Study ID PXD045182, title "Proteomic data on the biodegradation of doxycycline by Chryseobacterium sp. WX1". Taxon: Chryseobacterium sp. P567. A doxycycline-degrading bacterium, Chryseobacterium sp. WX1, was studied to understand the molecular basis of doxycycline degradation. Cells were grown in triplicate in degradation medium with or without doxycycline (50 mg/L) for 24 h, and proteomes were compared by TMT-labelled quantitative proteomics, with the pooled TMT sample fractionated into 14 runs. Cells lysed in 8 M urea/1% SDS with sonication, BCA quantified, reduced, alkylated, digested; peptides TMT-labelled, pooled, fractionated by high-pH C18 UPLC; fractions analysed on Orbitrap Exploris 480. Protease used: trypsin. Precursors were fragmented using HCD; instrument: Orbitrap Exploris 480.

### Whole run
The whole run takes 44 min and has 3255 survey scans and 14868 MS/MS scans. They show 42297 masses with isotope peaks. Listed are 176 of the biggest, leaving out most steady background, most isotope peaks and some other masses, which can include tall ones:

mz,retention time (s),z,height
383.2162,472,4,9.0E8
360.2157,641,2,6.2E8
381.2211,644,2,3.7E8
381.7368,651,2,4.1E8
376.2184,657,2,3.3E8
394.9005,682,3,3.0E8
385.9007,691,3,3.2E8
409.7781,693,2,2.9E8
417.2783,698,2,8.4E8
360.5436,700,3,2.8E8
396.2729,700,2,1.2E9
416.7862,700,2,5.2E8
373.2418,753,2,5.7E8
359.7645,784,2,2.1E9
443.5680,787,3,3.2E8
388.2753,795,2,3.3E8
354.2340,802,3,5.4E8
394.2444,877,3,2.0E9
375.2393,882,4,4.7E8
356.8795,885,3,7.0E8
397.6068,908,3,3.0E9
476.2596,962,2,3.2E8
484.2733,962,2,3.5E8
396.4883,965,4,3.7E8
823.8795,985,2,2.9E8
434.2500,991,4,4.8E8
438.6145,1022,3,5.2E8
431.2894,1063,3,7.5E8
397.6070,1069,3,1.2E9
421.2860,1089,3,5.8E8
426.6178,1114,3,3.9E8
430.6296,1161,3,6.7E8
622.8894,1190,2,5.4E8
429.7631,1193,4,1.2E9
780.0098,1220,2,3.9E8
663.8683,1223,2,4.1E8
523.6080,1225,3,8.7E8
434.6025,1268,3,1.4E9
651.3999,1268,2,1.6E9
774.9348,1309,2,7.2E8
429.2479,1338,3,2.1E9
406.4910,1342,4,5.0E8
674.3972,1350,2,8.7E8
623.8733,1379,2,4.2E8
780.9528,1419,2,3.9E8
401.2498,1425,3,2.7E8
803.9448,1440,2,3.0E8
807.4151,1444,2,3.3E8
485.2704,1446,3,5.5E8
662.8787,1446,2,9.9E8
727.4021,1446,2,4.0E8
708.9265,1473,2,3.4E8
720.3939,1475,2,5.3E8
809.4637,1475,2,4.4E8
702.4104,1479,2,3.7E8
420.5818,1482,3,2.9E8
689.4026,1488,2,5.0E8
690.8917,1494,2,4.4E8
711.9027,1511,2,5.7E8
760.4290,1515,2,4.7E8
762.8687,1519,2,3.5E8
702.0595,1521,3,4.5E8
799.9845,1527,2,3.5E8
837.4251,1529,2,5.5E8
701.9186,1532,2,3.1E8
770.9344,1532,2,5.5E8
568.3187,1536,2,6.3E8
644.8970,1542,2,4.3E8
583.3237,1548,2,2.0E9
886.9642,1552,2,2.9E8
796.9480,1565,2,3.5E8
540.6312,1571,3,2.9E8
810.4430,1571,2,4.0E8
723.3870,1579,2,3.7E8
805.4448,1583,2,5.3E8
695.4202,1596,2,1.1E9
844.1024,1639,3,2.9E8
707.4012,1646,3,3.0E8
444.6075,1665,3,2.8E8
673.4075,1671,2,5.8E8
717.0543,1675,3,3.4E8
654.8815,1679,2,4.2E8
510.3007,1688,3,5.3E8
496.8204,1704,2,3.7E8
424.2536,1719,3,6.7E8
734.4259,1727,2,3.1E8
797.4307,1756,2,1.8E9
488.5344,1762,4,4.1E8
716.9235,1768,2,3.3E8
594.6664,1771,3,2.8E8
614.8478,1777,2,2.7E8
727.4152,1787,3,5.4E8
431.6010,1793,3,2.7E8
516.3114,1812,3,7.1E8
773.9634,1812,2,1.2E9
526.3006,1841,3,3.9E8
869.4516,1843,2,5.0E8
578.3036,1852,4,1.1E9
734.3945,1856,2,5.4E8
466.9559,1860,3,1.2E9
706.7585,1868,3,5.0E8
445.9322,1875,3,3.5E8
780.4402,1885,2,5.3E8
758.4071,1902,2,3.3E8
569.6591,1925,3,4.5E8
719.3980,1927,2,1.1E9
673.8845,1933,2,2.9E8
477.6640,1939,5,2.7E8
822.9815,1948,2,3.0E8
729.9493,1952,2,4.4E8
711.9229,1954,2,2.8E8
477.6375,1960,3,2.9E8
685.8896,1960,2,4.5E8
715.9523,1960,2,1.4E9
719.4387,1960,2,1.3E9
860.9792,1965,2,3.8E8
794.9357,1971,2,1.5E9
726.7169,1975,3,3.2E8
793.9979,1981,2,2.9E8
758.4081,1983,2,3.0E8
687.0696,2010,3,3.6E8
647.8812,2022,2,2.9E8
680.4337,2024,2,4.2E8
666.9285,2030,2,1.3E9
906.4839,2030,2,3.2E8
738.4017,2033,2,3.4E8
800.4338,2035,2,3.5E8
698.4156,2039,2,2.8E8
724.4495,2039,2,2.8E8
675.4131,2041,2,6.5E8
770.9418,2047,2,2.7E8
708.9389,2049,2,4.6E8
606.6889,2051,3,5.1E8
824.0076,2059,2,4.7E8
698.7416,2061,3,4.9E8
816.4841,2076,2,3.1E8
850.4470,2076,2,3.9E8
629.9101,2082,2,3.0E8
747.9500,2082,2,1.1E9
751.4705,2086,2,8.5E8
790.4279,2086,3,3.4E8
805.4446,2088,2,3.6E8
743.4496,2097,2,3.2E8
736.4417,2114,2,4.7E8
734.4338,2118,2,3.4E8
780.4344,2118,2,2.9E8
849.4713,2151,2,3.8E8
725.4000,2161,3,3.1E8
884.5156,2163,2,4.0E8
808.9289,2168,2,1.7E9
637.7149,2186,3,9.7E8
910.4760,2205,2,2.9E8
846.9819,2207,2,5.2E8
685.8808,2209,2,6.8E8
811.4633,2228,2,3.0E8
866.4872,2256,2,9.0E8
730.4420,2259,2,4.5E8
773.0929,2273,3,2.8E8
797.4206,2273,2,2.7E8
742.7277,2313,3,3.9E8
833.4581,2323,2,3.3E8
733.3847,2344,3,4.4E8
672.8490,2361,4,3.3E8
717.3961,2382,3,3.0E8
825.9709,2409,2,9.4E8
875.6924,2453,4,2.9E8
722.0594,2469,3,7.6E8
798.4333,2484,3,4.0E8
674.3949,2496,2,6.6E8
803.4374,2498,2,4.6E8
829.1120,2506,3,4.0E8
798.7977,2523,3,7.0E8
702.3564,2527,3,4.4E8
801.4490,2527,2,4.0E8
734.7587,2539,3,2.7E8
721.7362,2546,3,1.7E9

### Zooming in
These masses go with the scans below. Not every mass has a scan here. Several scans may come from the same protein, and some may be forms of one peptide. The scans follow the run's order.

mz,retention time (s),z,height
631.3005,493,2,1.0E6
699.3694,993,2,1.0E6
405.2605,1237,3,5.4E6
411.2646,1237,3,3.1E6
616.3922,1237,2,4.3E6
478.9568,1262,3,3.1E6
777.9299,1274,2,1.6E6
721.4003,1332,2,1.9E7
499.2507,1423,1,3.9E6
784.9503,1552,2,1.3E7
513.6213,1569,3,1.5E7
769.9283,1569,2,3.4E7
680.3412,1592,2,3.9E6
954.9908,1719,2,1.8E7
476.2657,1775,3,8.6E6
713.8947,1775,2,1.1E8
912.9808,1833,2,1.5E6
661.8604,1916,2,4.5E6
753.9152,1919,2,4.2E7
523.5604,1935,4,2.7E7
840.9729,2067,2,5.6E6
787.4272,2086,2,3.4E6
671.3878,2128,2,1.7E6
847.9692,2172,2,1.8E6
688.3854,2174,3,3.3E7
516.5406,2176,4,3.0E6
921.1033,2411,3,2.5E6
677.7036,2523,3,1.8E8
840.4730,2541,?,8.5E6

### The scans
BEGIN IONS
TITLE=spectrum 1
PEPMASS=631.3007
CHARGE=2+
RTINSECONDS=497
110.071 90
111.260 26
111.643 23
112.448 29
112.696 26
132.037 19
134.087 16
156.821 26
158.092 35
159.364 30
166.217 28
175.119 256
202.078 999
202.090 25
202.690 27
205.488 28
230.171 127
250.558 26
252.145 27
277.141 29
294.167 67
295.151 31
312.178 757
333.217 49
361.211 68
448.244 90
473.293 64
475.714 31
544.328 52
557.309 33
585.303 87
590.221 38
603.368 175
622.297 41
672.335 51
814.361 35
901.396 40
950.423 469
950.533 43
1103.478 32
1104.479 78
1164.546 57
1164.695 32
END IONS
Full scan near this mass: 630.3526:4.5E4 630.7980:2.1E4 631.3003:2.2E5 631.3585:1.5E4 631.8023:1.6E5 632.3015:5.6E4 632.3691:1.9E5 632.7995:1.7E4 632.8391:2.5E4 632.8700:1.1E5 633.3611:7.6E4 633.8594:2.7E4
Candidate peptides:
#1 [TMT6plex]-MSHSYDHR (prob. 99%)
Peak labels:
H immonium: 110.07
y1-NH3: 158.09
y1: 175.12
whole tag: 230.17
y2-H2O: 294.17
y2-NH3: 295.15
y2: 312.18
a1: 333.22
b1: 361.21
b2: 448.24
b6 2+: 475.71
a3: 557.31
b3: 585.30
p-H2O 2+: 622.30
b4: 672.34
y6: 814.36
y7: 901.40
b6: 950.42

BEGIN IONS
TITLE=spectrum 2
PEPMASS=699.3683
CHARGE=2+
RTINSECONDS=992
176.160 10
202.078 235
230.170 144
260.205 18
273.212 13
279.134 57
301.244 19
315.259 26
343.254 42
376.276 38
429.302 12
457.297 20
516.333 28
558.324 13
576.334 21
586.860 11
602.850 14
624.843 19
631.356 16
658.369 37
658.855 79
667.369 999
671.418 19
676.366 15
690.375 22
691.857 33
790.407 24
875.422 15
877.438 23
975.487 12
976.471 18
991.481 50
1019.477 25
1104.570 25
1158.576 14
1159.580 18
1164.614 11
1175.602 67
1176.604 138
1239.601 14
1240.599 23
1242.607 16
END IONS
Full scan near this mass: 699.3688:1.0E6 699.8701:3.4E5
Candidate peptides:
#1 [TMT6plex]-LNSNC[Carbamidomethyl]GM[Oxidation]K[TMT6plex] (prob. 90%)
Peak labels:
whole tag: 230.17
a1: 315.26
b1: 343.25
y1: 376.28
a2: 429.30
b2: 457.30
a3: 516.33
b4: 658.37
p-CH4SO 2+: 667.37
y4-CH4SO: 676.37
y5-CH4SO: 790.41
b6: 875.42
y6-CH4SO: 877.44
y7-CH4SO: 991.48

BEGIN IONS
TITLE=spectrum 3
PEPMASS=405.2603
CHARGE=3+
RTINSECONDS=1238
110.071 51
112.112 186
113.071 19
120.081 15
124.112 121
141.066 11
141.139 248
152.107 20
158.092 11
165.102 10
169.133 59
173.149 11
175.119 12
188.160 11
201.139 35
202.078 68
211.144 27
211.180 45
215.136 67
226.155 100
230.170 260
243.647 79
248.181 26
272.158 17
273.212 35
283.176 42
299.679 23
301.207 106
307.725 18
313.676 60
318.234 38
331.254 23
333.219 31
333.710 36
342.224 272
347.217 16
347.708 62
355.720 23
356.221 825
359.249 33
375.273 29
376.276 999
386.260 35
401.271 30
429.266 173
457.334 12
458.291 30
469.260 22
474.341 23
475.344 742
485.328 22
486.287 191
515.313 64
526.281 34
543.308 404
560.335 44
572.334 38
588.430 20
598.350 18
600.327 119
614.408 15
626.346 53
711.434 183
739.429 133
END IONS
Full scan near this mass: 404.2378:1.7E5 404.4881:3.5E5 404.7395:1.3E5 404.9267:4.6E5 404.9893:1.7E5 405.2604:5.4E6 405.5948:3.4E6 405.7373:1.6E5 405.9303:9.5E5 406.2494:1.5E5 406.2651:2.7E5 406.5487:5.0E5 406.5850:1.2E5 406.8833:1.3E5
Candidate peptides:
#1 [TMT6plex]-AQGGT[Dehydrated]LVK[TMT6plex] (prob. 90%)
Peak labels:
internal-GT[Dehydrated]-CO: 113.07
internal-GT[Dehydrated]: 141.07
whole tag: 230.17
a1: 273.21
b1: 301.21
y1-NH3: 359.25
y1: 376.28
a2: 401.27
b2: 429.27
y2-H2O: 457.33
a3: 458.29
b3-NH3: 469.26
y2: 475.34
b3: 486.29
a4: 515.31
b4-NH3: 526.28
b4: 543.31
y3: 588.43
a5: 598.35
b5: 626.35
a6: 711.43
b6: 739.43

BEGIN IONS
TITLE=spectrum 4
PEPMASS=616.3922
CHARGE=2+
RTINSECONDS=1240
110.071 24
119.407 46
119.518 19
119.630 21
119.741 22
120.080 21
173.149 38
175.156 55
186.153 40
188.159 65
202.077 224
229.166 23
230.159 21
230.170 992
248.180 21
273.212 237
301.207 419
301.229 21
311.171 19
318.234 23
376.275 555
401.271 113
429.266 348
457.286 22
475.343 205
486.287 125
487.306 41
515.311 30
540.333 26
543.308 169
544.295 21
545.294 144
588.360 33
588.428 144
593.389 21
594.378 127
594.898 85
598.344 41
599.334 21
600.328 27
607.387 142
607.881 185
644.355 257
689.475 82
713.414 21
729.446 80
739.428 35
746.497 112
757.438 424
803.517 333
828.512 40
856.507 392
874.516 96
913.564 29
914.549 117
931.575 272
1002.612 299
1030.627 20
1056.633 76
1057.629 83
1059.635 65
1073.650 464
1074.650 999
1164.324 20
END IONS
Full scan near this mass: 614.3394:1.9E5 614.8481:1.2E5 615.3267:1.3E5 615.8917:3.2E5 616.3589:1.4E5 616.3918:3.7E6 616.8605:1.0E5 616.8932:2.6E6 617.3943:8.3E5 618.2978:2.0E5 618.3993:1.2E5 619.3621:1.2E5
Relative to scan 3, the neutral mass is about 18.01 Da heavier. Recurring here: that scan's b1, b2, b3, b4, y1, y2 and y3. Moved by the same mass: that scan's b5 to 644.36, b6 to 757.44.
Candidate peptides:
#1 [TMT6plex]-AQGGTLVK[TMT6plex] (prob. 99%)
Peak labels:
whole tag: 230.17
a1: 273.21
b1: 301.21
y1: 376.28
a2: 401.27
b2: 429.27
y7-H2O 2+: 457.29
y2: 475.34
b3: 486.29
a4: 515.31
b4: 543.31
y3: 588.43
p-H2O 2+: 607.39
p-NH3 2+: 607.88
b5: 644.36
y4: 689.48
a6: 729.45
b6-H2O: 739.43
y5: 746.50
b6: 757.44
y6: 803.52
a7: 828.51
b7: 856.51
y7-H2O: 913.56
y7-NH3: 914.55
y7: 931.58

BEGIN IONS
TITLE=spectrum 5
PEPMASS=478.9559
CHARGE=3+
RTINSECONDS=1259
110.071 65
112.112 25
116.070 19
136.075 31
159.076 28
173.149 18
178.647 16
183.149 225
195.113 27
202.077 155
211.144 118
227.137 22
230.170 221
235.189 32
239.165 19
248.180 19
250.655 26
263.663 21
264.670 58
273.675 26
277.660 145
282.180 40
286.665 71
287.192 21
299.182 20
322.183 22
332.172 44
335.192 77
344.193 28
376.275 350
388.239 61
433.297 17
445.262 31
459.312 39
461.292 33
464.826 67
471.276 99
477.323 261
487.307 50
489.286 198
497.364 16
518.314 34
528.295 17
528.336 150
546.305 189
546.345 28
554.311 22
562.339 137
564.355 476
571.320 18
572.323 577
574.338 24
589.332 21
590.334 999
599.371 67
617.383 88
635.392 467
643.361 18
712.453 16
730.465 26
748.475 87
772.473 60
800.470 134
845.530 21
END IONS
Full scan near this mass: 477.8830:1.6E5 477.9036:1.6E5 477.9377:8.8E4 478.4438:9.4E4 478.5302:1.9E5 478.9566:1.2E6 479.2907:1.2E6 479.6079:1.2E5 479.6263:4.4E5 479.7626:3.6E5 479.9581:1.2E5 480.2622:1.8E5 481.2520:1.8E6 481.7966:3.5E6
Candidate peptides:
#1 [TMT6plex]-GTTTPLASTK[TMT6plex] (prob. 99%)
Peak labels:
internal-AS: 159.08
internal-PL-CO: 183.15
internal-PL: 211.14
whole tag: 230.17
y2 2+: 239.17
y3-H2O 2+: 273.68
internal-PLA: 282.18
b1: 287.19
y1: 376.28
b2: 388.24
y2-H2O: 459.31
a3: 461.29
b3-H2O: 471.28
y2: 477.32
b3: 489.29
y3-H2O: 546.35
a4: 562.34
y3: 564.36
b4-H2O: 572.32
b4: 590.33
y4-H2O: 617.38
y4: 635.39
y5-H2O: 730.47
y5: 748.48
a6: 772.47
b6: 800.47
y6: 845.53

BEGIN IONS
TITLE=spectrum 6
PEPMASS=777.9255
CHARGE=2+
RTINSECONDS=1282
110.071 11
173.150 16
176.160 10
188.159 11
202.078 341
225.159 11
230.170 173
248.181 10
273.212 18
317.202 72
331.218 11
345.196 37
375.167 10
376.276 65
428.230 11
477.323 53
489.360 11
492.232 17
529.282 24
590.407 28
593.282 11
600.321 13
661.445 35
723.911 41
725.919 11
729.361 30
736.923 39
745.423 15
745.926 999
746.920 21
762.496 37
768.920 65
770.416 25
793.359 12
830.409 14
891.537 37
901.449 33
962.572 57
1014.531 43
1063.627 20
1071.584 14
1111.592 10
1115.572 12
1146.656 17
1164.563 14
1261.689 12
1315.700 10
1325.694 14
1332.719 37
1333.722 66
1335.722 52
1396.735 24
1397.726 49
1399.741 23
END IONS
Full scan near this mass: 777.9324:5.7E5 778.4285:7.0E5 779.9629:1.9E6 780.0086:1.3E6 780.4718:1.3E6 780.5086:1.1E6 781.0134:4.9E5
Candidate peptides:
#1 [TMT6plex]-DM[Oxidation]TAETAITK[TMT6plex] (prob. 99%)
Peak labels:
whole tag: 230.17
a1: 317.20
b1: 345.20
y1: 376.28
y2: 477.32
b2: 492.23
b3-CH4SO: 529.28
y3: 590.41
b3: 593.28
b4-CH4SO: 600.32
y4: 661.45
b5-CH4SO: 729.36
p-CH4SO 2+: 745.93
y5: 762.50
p-H2O 2+: 768.92
b5: 793.36
b6-CH4SO: 830.41
y6: 891.54
b7-CH4SO: 901.45
y7: 962.57
b8-CH4SO: 1014.53
y8: 1063.63
b9-CH4SO: 1115.57
y9-CH4SO: 1146.66

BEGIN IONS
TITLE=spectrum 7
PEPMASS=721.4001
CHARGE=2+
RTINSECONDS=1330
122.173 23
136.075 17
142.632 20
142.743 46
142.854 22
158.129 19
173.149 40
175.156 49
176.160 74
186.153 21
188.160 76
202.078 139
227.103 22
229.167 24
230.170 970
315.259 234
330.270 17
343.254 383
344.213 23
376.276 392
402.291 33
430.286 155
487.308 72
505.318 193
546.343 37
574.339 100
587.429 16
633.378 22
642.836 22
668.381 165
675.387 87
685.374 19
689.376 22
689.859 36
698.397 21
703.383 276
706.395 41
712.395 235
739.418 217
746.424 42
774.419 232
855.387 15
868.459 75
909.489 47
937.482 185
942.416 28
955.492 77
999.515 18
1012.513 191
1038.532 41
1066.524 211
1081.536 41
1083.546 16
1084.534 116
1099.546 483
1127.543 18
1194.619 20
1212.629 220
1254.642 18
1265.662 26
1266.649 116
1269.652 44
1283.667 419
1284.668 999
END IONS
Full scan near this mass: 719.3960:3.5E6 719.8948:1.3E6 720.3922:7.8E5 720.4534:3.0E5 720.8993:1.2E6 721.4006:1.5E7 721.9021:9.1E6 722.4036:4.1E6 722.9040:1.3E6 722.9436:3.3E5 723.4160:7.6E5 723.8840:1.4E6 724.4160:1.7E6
Candidate peptides:
#1 [TMT6plex]-LSGSEAYEK[TMT6plex] (prob. 99%)
Peak labels:
Y immonium: 136.08
whole tag: 230.17
a1: 315.26
b1: 343.25
y1: 376.28
a2: 402.29
b2: 430.29
b3: 487.31
y2: 505.32
a4: 546.34
b4: 574.34
y3: 668.38
a5: 675.39
b5-H2O: 685.37
b5: 703.38
p-H2O 2+: 712.40
y4: 739.42
a6: 746.42
b6: 774.42
y5: 868.46
a7: 909.49
b7: 937.48
y6: 955.49
y7: 1012.51
a8: 1038.53
b8: 1066.52
y8-H2O: 1081.54
y8: 1099.55

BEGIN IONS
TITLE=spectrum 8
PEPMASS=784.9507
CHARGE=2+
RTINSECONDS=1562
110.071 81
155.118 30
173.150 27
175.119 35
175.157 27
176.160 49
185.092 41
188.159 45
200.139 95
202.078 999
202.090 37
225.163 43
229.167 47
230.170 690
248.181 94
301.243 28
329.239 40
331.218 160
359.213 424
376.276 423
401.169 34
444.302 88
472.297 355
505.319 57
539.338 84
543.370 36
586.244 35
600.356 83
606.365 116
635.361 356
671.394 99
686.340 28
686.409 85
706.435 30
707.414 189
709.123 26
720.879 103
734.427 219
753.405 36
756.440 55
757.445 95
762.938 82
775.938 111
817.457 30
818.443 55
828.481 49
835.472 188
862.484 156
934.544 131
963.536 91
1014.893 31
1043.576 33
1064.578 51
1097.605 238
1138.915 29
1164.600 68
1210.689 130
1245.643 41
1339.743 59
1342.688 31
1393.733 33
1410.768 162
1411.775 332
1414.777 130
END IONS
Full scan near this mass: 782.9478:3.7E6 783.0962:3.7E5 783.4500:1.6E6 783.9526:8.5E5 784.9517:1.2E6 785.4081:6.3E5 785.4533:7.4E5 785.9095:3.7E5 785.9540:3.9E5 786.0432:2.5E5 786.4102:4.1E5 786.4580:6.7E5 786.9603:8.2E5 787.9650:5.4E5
Candidate peptides:
#1 [TMT6plex]-EIYVQTTEK[TMT6plex] (prob. 99%)
Peak labels:
whole tag: 230.17
a1: 331.22
b1: 359.21
y1: 376.28
a2: 444.30
b2: 472.30
y2: 505.32
y3: 606.37
b3: 635.36
a4: 706.44
y4: 707.41
b4: 734.43
y5-H2O: 817.46
y5-NH3: 818.44
y5: 835.47
b5: 862.48
y6: 934.54
b6: 963.54
b7: 1064.58
y7: 1097.61
y8: 1210.69

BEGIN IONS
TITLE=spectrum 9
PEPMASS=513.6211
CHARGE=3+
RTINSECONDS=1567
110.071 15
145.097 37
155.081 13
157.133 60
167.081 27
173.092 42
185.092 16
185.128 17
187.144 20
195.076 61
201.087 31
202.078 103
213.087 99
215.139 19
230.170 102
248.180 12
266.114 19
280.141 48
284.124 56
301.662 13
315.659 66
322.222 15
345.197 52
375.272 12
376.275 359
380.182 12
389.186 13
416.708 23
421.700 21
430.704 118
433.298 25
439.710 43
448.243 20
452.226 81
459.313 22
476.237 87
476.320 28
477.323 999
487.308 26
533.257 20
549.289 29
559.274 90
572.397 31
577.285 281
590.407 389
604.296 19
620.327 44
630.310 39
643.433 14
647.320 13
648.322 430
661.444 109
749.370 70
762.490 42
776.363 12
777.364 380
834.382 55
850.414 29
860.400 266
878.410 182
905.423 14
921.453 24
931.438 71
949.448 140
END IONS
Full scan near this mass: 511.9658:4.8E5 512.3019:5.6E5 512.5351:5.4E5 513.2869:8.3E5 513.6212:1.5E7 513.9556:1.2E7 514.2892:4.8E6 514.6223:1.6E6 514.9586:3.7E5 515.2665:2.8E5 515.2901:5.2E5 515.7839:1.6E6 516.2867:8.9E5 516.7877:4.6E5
Compared with scan 6, the neutral mass is about 15.99 Da lighter. The peaks in common include that scan's b1, y1, y2, y3, y4 and y5. Shifted by that mass: scan 6's b2 to 476.24, b3 to 577.29, b5 to 777.36.
Candidate peptides:
#1 [TMT6plex]-DMTAETAITK[TMT6plex] (prob. 99%)
Peak labels:
internal-TA-CO: 145.10
internal-TA-H2O: 155.08
internal-AI-CO: 157.13
internal-TA: 173.09
internal-AI: 185.13
internal-IT-CO: 187.14
internal-AE: 201.09
internal-IT: 215.14
whole tag: 230.17
y4-H2O 2+: 322.22
b1: 345.20
y1: 376.28
a2: 448.24
y2-H2O: 459.31
b2: 476.24
y2: 477.32
a3: 549.29
b3-H2O: 559.27
y3-H2O: 572.40
b3: 577.29
y3: 590.41
a4: 620.33
b4-H2O: 630.31
y4-H2O: 643.43
b4: 648.32
y4: 661.44
a5: 749.37
y5: 762.49
b5: 777.36
a6: 850.41
b6-H2O: 860.40
b6: 878.41
a7: 921.45
b7-H2O: 931.44
b7: 949.45

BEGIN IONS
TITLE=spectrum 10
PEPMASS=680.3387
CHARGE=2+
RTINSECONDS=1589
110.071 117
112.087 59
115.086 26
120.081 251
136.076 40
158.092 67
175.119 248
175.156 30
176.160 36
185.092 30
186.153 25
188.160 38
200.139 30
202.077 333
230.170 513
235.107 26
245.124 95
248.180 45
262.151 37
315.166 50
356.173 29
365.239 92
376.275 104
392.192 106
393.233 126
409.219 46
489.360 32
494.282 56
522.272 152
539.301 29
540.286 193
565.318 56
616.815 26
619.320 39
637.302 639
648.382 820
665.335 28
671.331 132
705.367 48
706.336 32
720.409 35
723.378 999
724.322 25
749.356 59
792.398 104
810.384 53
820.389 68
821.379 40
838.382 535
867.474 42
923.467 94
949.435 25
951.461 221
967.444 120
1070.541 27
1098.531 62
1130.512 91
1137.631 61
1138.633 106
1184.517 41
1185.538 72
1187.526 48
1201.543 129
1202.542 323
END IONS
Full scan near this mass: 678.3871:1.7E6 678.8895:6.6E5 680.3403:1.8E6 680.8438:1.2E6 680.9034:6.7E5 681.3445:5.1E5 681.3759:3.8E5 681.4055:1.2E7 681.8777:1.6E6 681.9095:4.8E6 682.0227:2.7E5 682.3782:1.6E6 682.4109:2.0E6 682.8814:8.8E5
Candidate peptides:
#1 [TMT6plex]-YEN[Deamidated]SNIFSR (prob. 99%)
Peak labels:
R-NH3 immonium: 112.09
F immonium: 120.08
Y immonium: 136.08
y1-NH3: 158.09
y1: 175.12
whole tag: 230.17
internal-FS: 235.11
y2-NH3: 245.12
y2: 262.15
internal-SNI: 315.17
a1: 365.24
y3-NH3: 392.19
b1: 393.23
y3: 409.22
a2: 494.28
b2: 522.27
y5-NH3: 619.32
b3: 637.30
p-H2O 2+: 671.33
y6-H2O: 705.37
y6: 723.38
a5: 810.38
y7-H2O: 820.39
y7-NH3: 821.38
b5: 838.38
a6: 923.47
y8-H2O: 949.44
b6: 951.46
y8: 967.44
a7: 1070.54
b7: 1098.53

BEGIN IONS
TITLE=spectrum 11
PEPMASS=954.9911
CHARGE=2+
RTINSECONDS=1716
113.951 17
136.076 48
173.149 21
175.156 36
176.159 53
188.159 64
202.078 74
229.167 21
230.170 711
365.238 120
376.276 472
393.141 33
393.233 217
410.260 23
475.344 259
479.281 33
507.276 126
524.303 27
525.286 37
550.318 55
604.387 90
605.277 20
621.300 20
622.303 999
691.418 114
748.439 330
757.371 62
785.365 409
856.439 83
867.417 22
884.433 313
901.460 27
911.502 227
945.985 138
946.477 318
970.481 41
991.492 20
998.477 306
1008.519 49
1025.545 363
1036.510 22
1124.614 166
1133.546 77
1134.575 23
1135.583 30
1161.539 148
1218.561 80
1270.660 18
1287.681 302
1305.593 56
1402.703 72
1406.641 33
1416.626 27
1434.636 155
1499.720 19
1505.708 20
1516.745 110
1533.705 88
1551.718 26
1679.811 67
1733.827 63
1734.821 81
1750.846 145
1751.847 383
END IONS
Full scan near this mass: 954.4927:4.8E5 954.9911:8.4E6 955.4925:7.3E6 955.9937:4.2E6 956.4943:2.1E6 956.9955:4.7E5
Candidate peptides:
#1 [TMT6plex]-YNDYVNYGSEVK[TMT6plex] (prob. 99%)
Peak labels:
Y immonium: 136.08
whole tag: 230.17
a1: 365.24
y1: 376.28
internal-NDY: 393.14
b1: 393.23
y2: 475.34
a2: 479.28
b2: 507.28
y3: 604.39
b3-NH3: 605.28
b3: 622.30
y4: 691.42
y5: 748.44
a4: 757.37
b4: 785.37
a5: 856.44
b5: 884.43
y6: 911.50
p-H2O 2+: 945.99
p-NH3 2+: 946.48
a6: 970.48
b6: 998.48
y7-NH3: 1008.52
y7: 1025.55
y8: 1124.61
a7: 1133.55
b7: 1161.54
b8: 1218.56
y9-NH3: 1270.66
y9: 1287.68
b9: 1305.59
y10: 1402.70
a10: 1406.64
b10-H2O: 1416.63
b10: 1434.64
y11-NH3: 1499.72
a11: 1505.71
y11: 1516.75
b11: 1533.71

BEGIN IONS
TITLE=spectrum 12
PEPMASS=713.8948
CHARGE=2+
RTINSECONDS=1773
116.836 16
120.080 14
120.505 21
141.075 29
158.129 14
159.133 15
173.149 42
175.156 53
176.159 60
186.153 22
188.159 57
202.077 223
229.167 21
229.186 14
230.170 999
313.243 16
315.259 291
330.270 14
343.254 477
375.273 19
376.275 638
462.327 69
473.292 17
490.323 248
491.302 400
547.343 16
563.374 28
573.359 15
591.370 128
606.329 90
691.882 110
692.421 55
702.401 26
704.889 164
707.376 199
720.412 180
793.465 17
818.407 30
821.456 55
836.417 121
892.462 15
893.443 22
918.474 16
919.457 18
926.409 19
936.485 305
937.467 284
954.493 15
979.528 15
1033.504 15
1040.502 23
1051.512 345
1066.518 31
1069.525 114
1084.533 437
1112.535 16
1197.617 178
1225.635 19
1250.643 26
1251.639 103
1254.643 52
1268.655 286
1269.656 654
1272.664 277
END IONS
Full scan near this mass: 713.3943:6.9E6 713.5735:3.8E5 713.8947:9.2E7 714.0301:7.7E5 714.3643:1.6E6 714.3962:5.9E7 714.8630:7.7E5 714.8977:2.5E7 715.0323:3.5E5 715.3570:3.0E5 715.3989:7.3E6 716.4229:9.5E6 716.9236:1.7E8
Candidate peptides:
#1 [TMT6plex]-LFTETDDK[TMT6plex] (prob. 99%)
Peak labels:
F immonium: 120.08
whole tag: 230.17
a1: 315.26
b1: 343.25
y1: 376.28
a2: 462.33
y2-H2O: 473.29
b2: 490.32
y2: 491.30
a3: 563.37
b3-H2O: 573.36
b3: 591.37
y3: 606.33
a4: 692.42
b4-H2O: 702.40
p-H2O 2+: 704.89
y4: 707.38
b4: 720.41
a5: 793.47
y5-H2O: 818.41
b5: 821.46
y5: 836.42
b6-H2O: 918.47
y6-H2O: 919.46
b6: 936.49
y6: 937.47
b7-H2O: 1033.50
b7: 1051.51
y7-H2O: 1066.52
y7: 1084.53

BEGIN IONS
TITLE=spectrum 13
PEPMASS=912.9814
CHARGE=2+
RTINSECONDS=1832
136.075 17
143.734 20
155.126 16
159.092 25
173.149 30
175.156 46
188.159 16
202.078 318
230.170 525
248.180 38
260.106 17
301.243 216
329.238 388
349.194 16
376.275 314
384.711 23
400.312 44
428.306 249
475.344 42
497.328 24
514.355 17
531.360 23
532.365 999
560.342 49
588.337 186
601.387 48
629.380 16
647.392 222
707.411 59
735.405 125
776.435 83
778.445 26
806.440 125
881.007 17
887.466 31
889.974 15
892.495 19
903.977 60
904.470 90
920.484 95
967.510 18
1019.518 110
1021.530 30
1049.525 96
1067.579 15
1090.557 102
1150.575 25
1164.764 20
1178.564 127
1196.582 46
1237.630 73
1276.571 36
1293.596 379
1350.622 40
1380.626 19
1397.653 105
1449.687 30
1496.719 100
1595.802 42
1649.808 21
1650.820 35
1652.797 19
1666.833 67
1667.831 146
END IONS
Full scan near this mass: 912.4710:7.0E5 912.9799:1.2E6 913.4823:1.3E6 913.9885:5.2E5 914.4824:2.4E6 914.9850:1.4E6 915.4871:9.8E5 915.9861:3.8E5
Candidate peptides:
#1 [TMT6plex]-VVC[Carbamidomethyl]FANEEN[Deamidated]GVK[TMT6plex] (prob. 99%)
Peak labels:
whole tag: 230.17
internal-VC[Carbamidomethyl]: 260.11
a1: 301.24
b1: 329.24
y1: 376.28
a2: 400.31
b2: 428.31
y2: 475.34
y3-H2O: 514.36
y3: 532.37
a3: 560.34
b3: 588.34
y4-H2O: 629.38
y4: 647.39
a4: 707.41
b4: 735.41
y5: 776.44
a5: 778.45
b5: 806.44
y6-H2O: 887.47
a6: 892.50
p-H2O 2+: 903.98
p-NH3 2+: 904.47
b6: 920.48
y7: 1019.52
a7: 1021.53
b7: 1049.53
y8: 1090.56
a8: 1150.58
b8: 1178.56
y9: 1237.63
b9-NH3: 1276.57
b9: 1293.60
b10: 1350.62
y10-NH3: 1380.63
y10: 1397.65
b11: 1449.69
y11: 1496.72

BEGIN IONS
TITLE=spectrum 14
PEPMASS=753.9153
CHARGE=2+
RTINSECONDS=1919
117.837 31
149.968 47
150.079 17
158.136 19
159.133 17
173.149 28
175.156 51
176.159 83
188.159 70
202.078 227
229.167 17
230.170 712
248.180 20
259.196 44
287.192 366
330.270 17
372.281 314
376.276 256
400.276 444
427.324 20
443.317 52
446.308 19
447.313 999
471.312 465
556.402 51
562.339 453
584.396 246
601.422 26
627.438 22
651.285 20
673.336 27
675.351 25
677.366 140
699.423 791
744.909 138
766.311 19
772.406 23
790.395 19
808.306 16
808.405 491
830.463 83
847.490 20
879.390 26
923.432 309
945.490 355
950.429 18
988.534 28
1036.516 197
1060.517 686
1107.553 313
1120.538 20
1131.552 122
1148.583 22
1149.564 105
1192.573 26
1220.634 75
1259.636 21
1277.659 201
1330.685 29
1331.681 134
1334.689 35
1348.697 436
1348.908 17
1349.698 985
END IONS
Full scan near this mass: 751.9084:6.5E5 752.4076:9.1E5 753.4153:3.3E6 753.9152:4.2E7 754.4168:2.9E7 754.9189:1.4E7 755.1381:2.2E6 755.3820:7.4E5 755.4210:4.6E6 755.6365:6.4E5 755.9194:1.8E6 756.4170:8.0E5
Candidate peptides:
#1 [TMT6plex]-GIALDMDDAK[TMT6plex] (prob. 99%)
Peak labels:
whole tag: 230.17
a1: 259.20
b1: 287.19
a2: 372.28
y1: 376.28
b2: 400.28
a3: 443.32
y2: 447.31
b3: 471.31
a4: 556.40
y3: 562.34
b4: 584.40
y4: 677.37
b5: 699.42
p-H2O 2+: 744.91
y5-H2O: 790.40
y5: 808.41
b6: 830.46
y6: 923.43
b7: 945.49
y7: 1036.52
b8: 1060.52
y8: 1107.55
b9: 1131.55
y9: 1220.63

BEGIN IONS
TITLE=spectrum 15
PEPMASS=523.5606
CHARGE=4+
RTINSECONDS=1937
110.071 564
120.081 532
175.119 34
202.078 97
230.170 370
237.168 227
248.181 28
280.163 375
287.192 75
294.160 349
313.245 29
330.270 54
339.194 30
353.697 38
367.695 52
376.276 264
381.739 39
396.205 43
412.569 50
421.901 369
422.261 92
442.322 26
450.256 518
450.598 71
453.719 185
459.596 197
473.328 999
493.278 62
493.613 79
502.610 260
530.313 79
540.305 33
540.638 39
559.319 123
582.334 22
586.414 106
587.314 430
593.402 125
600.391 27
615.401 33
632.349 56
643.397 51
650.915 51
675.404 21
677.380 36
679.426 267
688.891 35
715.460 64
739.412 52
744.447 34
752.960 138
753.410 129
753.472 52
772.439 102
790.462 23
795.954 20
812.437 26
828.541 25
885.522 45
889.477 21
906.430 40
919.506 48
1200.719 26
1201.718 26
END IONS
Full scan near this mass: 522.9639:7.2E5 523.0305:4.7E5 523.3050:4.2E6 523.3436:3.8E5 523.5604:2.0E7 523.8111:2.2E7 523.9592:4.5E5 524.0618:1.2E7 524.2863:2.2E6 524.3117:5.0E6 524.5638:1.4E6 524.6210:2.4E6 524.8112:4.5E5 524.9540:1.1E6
Candidate peptides:
#1 [TMT6plex]-GYHFGDK[TMT6plex]LELPK[TMT6plex] (prob. 99%)
Peak labels:
H immonium: 110.07
F immonium: 120.08
whole tag: 230.17
y2 2+: 237.17
b1: 287.19
b3 2+: 294.16
b4 2+: 367.70
y1: 376.28
b5 2+: 396.21
b7 3+: 421.90
a2: 422.26
b2: 450.26
b6 2+: 453.72
b8 3+: 459.60
y2: 473.33
b9 3+: 502.61
internal-GDK[TMT6plex]: 530.31
b10 3+: 540.31
b10 3+ M+1: 540.64
a3: 559.32
y3: 586.41
b3: 587.31
y6 2+: 593.40
internal-K[TMT6plex]LE: 600.39
b7 2+: 632.35
internal-GDK[TMT6plex]L: 643.40
y7 2+: 650.92
internal-FGDK[TMT6plex]: 677.38
y8 2+: 679.43
b8 2+: 688.89
y4: 715.46
y9-NH3 2+: 744.45
y9 2+: 752.96
b9 2+: 753.41
y5: 828.54
b6: 906.43

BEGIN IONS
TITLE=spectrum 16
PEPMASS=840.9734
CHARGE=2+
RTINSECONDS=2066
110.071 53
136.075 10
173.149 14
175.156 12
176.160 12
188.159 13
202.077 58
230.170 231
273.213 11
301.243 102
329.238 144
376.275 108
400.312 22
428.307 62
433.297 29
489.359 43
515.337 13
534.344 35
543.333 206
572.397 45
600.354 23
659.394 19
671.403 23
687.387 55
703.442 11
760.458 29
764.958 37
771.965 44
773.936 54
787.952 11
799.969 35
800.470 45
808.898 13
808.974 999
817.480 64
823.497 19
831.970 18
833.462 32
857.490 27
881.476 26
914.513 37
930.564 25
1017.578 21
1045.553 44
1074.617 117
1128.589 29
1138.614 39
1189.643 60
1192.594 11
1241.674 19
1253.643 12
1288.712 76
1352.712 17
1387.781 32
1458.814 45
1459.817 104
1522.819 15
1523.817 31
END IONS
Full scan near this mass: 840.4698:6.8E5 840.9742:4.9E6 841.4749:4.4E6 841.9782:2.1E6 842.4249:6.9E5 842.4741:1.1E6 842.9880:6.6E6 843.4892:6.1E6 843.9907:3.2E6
Candidate peptides:
#1 [TMT6plex]-VVDGSLGGMM[Oxidation]LK[TMT6plex] (prob. 95%)
Peak labels:
whole tag: 230.17
a1: 301.24
b1: 329.24
y1: 376.28
a2: 400.31
b2: 428.31
y2: 489.36
a3: 515.34
b3: 543.33
y3-CH4SO: 572.40
b4: 600.35
a5: 659.39
b5: 687.39
y5-CH4SO: 760.46
b6: 800.47
p-CH4SO 2+: 808.97
y6-CH4SO: 817.48
p-H2O 2+: 831.97
b7: 857.49
y6: 881.48
b8: 914.51
y7-CH4SO: 930.56
b9: 1045.55
y9-CH4SO: 1074.62
b10-CH4SO: 1128.59
y9: 1138.61
y10-CH4SO: 1189.64
b10: 1192.59
b11-CH4SO: 1241.67
y10: 1253.64
y11-CH4SO: 1288.71
y11: 1352.71

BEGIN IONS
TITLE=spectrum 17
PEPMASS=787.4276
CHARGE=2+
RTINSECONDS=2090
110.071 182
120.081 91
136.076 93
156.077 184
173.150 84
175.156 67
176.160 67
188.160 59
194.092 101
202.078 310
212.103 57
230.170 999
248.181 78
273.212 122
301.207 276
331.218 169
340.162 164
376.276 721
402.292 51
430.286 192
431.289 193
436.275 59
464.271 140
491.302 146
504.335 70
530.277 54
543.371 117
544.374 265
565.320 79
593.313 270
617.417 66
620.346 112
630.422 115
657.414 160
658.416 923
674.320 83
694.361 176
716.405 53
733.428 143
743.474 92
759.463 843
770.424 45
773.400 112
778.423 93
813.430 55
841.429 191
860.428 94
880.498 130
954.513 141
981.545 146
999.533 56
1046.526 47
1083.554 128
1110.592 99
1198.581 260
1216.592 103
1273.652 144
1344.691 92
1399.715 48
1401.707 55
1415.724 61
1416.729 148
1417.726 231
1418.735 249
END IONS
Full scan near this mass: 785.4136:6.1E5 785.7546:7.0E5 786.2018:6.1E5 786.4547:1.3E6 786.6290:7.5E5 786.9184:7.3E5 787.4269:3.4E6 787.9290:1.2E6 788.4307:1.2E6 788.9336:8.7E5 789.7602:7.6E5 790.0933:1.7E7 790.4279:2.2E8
Candidate peptides:
#1 [TMT6plex]-AYETFLEDK[TMT6plex] (prob. 99%)
Peak labels:
F immonium: 120.08
Y immonium: 136.08
whole tag: 230.17
a1: 273.21
b1: 301.21
y1: 376.28
a2: 436.28
b2: 464.27
y2: 491.30
a3: 565.32
b3: 593.31
y3: 620.35
b4: 694.36
y4-NH3: 716.41
y4: 733.43
p-H2O 2+: 778.42
a5: 813.43
b5: 841.43
y5: 880.50
b6: 954.51
y6: 981.55
b7: 1083.55
y7: 1110.59
b8: 1198.58
y8: 1273.65

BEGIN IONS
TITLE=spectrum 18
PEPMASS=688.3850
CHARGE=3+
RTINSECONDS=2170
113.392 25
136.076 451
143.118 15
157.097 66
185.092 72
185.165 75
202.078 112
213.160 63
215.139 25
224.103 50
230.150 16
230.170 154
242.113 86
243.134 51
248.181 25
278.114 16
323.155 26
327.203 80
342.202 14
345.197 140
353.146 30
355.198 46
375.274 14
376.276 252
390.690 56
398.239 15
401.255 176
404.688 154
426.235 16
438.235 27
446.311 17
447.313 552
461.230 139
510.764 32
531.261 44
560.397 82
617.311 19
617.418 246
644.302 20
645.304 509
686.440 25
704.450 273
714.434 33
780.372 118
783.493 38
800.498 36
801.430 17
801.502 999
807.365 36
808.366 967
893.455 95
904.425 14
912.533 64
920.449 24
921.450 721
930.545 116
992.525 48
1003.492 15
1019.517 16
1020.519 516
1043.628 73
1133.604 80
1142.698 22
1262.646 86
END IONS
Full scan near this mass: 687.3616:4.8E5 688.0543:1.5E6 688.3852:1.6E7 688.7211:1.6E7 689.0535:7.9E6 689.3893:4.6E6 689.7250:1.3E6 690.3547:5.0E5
Candidate peptides:
#1 [TMT6plex]-N[Deamidated]GENYLVIEPSGIAK[TMT6plex] (prob. 99%)
Peak labels:
Y immonium: 136.08
internal-PS-CO: 157.10
internal-PS: 185.09
internal-LV-CO: 185.17
internal-LV: 213.16
internal-IE-CO: 215.14
internal-PSG-H2O: 224.10
whole tag: 230.17
internal-PSG: 242.11
internal-IE: 243.13
internal-NY: 278.11
internal-VIE: 342.20
b1: 345.20
internal-PSGI: 355.20
y1: 376.28
y6 2+: 401.26
internal-PSGIA: 426.24
y2: 447.31
b3: 531.26
y3: 560.40
a4: 617.31
y4: 617.42
b4: 645.30
y5-H2O: 686.44
y5: 704.45
a5: 780.37
y6-H2O: 783.49
y6: 801.50
b5: 808.37
a6: 893.46
b6-NH3: 904.43
y7-H2O: 912.53
b6: 921.45
y7: 930.55
a7: 992.53
b7-NH3: 1003.49
b7: 1020.52
y8: 1043.63
b8: 1133.60
y9: 1142.70
b9: 1262.65

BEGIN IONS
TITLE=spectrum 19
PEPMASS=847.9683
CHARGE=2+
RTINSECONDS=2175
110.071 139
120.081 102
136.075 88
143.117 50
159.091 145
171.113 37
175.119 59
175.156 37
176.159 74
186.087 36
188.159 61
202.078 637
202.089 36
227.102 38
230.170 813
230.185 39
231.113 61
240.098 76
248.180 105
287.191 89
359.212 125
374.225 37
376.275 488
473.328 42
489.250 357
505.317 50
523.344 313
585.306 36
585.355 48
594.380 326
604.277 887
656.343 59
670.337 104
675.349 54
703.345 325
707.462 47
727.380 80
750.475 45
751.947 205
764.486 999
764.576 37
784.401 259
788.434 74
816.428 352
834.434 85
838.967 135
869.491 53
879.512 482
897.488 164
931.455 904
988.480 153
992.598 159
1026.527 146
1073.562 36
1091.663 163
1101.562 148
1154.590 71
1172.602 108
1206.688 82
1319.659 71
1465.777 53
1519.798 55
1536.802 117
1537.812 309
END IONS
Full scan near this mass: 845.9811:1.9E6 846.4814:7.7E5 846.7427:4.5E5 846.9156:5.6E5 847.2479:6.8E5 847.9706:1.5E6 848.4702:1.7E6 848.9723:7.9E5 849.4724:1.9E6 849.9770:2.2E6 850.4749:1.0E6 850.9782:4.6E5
Candidate peptides:
#1 [TMT6plex]-GSDDVLN[Deamidated]GIAFK[TMT6plex] (prob. 99%)
Peak labels:
F immonium: 120.08
internal-GI-CO: 143.12
internal-GI: 171.11
whole tag: 230.17
b1: 287.19
b2: 374.23
y1: 376.28
b3: 489.25
y2: 523.34
y3: 594.38
b4: 604.28
a5: 675.35
b5: 703.35
y4: 707.46
y5: 764.49
a6: 788.43
b6: 816.43
p-H2O 2+: 838.97
y6: 879.51
b7: 931.46
b8: 988.48
y7: 992.60
a9: 1073.56
y8: 1091.66
b9: 1101.56
b10-H2O: 1154.59
b10: 1172.60
y9: 1206.69
b11: 1319.66

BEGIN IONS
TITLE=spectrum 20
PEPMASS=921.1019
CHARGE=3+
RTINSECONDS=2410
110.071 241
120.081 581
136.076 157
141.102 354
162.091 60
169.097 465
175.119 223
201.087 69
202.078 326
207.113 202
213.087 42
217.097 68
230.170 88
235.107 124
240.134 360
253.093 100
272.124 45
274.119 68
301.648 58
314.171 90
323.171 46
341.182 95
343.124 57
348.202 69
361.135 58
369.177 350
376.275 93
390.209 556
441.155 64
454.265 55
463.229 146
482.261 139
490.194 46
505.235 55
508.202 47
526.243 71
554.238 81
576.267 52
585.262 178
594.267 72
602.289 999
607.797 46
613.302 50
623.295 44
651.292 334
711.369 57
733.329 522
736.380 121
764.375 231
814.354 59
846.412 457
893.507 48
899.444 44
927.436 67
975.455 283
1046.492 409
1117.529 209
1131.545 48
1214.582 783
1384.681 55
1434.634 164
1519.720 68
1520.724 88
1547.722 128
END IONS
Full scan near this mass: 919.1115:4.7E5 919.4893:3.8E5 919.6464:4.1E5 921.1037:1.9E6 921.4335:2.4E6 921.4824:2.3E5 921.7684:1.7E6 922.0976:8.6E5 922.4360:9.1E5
Candidate peptides:
#1 FSGTDLYPLHDMGIPAAELMPDSQR (prob. 99%)
Peak labels:
H immonium: 110.07
F immonium: 120.08
Y immonium: 136.08
internal-PA-CO: 141.10
internal-PA: 169.10
y1: 175.12
internal-AE: 201.09
a2: 207.11
internal-PD: 213.09
b2-H2O: 217.10
b2: 235.11
internal-PAA: 240.13
internal-HD: 253.09
internal-AAE: 272.12
b3-H2O: 274.12
y5 2+: 301.65
internal-AEL: 314.17
internal-PLH: 348.20
internal-SGTD: 361.14
internal-PAAE: 369.18
y3: 390.21
internal-HDMG: 441.16
internal-PLHD: 463.23
internal-PAAEL: 482.26
b5-H2O: 490.19
y4: 505.24
b5: 508.20
y5-NH3: 585.26
internal-PLHDM: 594.27
y5: 602.29
y11 2+: 607.80
internal-PAAELM: 613.30
internal-PLHDMG: 651.29
y6: 733.33
y7: 846.41
y8: 975.46
y9: 1046.49
y10: 1117.53
b10: 1131.55
y11: 1214.58
y13: 1384.68
b13: 1434.63
a14: 1519.72
a14 M+1: 1520.72
b14: 1547.72

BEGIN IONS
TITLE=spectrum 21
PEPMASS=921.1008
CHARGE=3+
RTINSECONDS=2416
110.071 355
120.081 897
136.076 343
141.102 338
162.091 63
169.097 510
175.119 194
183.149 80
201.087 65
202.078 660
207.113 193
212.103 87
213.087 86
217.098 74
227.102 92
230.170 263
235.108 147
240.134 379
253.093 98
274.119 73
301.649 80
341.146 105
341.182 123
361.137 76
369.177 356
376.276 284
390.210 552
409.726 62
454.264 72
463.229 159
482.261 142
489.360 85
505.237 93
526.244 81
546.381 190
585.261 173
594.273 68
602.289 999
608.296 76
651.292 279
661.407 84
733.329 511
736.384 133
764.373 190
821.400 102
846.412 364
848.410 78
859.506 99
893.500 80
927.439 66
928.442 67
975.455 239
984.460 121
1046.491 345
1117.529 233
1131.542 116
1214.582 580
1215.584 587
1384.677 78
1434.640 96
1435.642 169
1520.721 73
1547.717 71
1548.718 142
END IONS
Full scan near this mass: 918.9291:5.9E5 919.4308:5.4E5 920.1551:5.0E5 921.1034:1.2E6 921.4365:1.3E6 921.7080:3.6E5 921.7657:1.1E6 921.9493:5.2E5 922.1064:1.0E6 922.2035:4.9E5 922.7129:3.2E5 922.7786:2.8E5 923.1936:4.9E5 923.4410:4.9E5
Same precursor as scan 20 and at about the same time. Recurring here: scan 20's y5 2+, y6, y7, y8, y9, y10, y11 and y13.
Candidate peptides:
#1 FSGTDLYPLHDMGIPAAELMPDSQR (prob. 99%)
Peak labels:
H immonium: 110.07
F immonium: 120.08
Y immonium: 136.08
internal-PA-CO: 141.10
internal-PA: 169.10
y1: 175.12
internal-AE: 201.09
a2: 207.11
internal-PD: 213.09
b2-H2O: 217.10
b2: 235.11
internal-PAA: 240.13
internal-HD: 253.09
b3-H2O: 274.12
y5 2+: 301.65
internal-SGTD: 361.14
internal-PAAE: 369.18
y3: 390.21
internal-PLHD: 463.23
internal-PAAEL: 482.26
y4: 505.24
y5-NH3: 585.26
internal-PLHDM: 594.27
y5: 602.29
internal-PLHDMG: 651.29
y6: 733.33
y7: 846.41
y8: 975.46
y9: 1046.49
y10: 1117.53
b10: 1131.54
y11: 1214.58
y11 M+1: 1215.58
y13: 1384.68
b13: 1434.64
b14: 1547.72

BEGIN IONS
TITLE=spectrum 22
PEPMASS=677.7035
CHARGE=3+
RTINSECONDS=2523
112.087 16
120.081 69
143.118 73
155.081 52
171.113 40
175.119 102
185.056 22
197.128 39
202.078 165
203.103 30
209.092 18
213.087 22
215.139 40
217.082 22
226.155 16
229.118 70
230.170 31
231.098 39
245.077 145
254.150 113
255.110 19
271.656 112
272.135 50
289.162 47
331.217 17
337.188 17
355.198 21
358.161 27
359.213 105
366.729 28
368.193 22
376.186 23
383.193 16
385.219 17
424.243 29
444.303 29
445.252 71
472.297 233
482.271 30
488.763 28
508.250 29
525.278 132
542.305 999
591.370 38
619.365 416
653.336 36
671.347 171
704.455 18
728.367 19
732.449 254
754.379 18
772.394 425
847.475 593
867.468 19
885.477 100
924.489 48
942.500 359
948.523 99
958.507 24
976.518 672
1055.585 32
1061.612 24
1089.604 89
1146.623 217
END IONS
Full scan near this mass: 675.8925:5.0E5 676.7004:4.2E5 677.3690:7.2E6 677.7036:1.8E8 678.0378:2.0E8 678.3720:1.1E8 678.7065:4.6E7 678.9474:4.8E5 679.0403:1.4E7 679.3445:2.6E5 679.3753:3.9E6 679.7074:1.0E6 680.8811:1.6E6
Candidate peptides:
#1 [TMT6plex]-EIFLDELGLTEPGVNR (prob. 99%)
Peak labels:
R-NH3 immonium: 112.09
F immonium: 120.08
internal-LG-CO: 143.12
internal-PG: 155.08
internal-LG: 171.11
y1: 175.12
internal-LT-H2O: 197.13
internal-TE-CO: 203.10
internal-TE-H2O: 213.09
internal-LT: 215.14
internal-DE-CO: 217.08
internal-LD: 229.12
whole tag: 230.17
internal-TE: 231.10
internal-DE: 245.08
internal-PGV: 254.15
y5 2+: 271.66
y2-NH3: 272.14
y2: 289.16
a1: 331.22
internal-LDE: 358.16
b1: 359.21
internal-PGVN: 368.19
internal-FLD: 376.19
internal-EPGV: 383.19
a2: 444.30
y4: 445.25
b2: 472.30
y5-NH3: 525.28
y5: 542.31
a3: 591.37
b3: 619.37
y6-H2O: 653.34
y6: 671.35
a4: 704.46
b4: 732.45
y7-H2O: 754.38
y7: 772.39
b5: 847.48
y8-H2O: 867.47
y8: 885.48
y9-H2O: 924.49
y9: 942.50
a6: 948.52
b6-H2O: 958.51
b6: 976.52
y10: 1055.59
a7: 1061.61
b7: 1089.60
b8: 1146.62

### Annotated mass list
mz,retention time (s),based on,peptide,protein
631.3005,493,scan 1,[TMT6plex]-MSHSYDHR,Dihydrolipoamide acetyltransferase component of pyruvate dehydrogenase complex (A0AAD0YYC0)
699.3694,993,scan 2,[TMT6plex]-LNSNC[Carbamidomethyl]GM[Oxidation]K[TMT6plex],Carboxypeptidase Q (A0A411DT47)
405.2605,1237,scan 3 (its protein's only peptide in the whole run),[TMT6plex]-AQGGT[Dehydrated]LVK[TMT6plex],Lipid-A-disaccharide synthase (A0A411DI20) (rests on one peptide)
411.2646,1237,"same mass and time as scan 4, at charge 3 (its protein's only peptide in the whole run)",[TMT6plex]-AQGGTLVK[TMT6plex],Lipid-A-disaccharide synthase (A0A411DI20) (rests on one peptide)
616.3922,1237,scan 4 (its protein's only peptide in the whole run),[TMT6plex]-AQGGTLVK[TMT6plex],Lipid-A-disaccharide synthase (A0A411DI20) (rests on one peptide)
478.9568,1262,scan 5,[TMT6plex]-GTTTPLASTK[TMT6plex],Glutamine cyclotransferase (A0A411DII5)
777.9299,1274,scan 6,[TMT6plex]-DM[Oxidation]TAETAITK[TMT6plex],Asparaginase (A0AAD0YYX1)
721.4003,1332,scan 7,[TMT6plex]-LSGSEAYEK[TMT6plex],Carboxypeptidase Q (A0A411DT47)
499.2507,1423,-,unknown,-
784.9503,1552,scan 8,[TMT6plex]-EIYVQTTEK[TMT6plex],S9 family peptidase (A0A411DPV5)
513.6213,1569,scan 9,[TMT6plex]-DMTAETAITK[TMT6plex],Asparaginase (A0AAD0YYX1)
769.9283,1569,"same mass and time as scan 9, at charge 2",[TMT6plex]-DMTAETAITK[TMT6plex],Asparaginase (A0AAD0YYX1)
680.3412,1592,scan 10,[TMT6plex]-YEN[Deamidated]SNIFSR,Asparaginase (A0AAD0YYX1)
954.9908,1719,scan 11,[TMT6plex]-YNDYVNYGSEVK[TMT6plex],ychF
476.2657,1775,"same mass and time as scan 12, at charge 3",[TMT6plex]-LFTETDDK[TMT6plex],a variant or close relative of S9 family peptidase (A0A411DPV5)
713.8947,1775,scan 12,[TMT6plex]-LFTETDDK[TMT6plex],a variant or close relative of S9 family peptidase (A0A411DPV5)
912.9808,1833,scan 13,[TMT6plex]-VVC[Carbamidomethyl]FANEEN[Deamidated]GVK[TMT6plex],Carboxypeptidase Q (A0A411DT47)
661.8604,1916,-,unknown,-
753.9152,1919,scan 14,[TMT6plex]-GIALDMDDAK[TMT6plex],Carboxypeptidase Q (A0A411DT47)
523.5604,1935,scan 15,[TMT6plex]-GYHFGDK[TMT6plex]LELPK[TMT6plex],Glutamine cyclotransferase (A0A411DII5)
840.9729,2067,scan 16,[TMT6plex]-VVDGSLGGMM[Oxidation]LK[TMT6plex],Dihydrolipoamide acetyltransferase component of pyruvate dehydrogenase complex (A0AAD0YYC0)
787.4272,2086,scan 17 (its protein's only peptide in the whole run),[TMT6plex]-AYETFLEDK[TMT6plex],Phytanoyl-CoA dioxygenase (A0A411DTK6) (rests on one peptide)
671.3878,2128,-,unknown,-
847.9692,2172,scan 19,[TMT6plex]-GSDDVLN[Deamidated]GIAFK[TMT6plex],Glutamine cyclotransferase (A0A411DII5)
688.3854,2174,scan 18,[TMT6plex]-N[Deamidated]GENYLVIEPSGIAK[TMT6plex],S9 family peptidase (A0A411DPV5)
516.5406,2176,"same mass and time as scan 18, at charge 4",[TMT6plex]-N[Deamidated]GENYLVIEPSGIAK[TMT6plex],S9 family peptidase (A0A411DPV5)
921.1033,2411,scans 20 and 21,FSGTDLYPLHDMGIPAAELMPDSQR,Carboxypeptidase Q (A0A411DT47)
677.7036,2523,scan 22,[TMT6plex]-EIFLDELGLTEPGVNR,ychF
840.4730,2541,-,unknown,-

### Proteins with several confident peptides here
- Scans 1 and 16: 2 peptides of Dihydrolipoamide acetyltransferase component of pyruvate dehydrogenase complex (EG352_04380, A0AAD0YYC0, Chryseobacterium indologenes). These scans cover residues 401-420 of its 435 residues.
- Scans 2, 7, 13, 14, 20 and 21: 5 peptides of Carboxypeptidase Q (EU348_21250, A0A411DT47, Chryseobacterium indologenes). These scans cover residues 55-63, 243-250, 316-327, 358-367 and 390-414 of its 452 residues.
- Scans 5, 15 and 19: 3 peptides of Glutamine cyclotransferase (EU348_03015, A0A411DII5, Chryseobacterium indologenes). These scans cover residues 39-50, 158-167 and 309-320 of its 340 residues.
- Scans 6, 9 and 10: 2 peptides of Asparaginase (EG352_19910, A0AAD0YYX1, Chryseobacterium indologenes). These scans cover residues 285-293 and 301-310 of its 342 residues.
- Scans 8, 12 and 18: 3 peptides of S9 family peptidase (EU348_14890, A0A411DPV5, Chryseobacterium indologenes) or of its close relatives.
- Scans 11 and 22: 2 peptides of Ribosome-binding ATPase YchF (ychF, A0A411DMJ1, Chryseobacterium indologenes). These scans cover residues 253-268 and 324-335 of its 363 residues.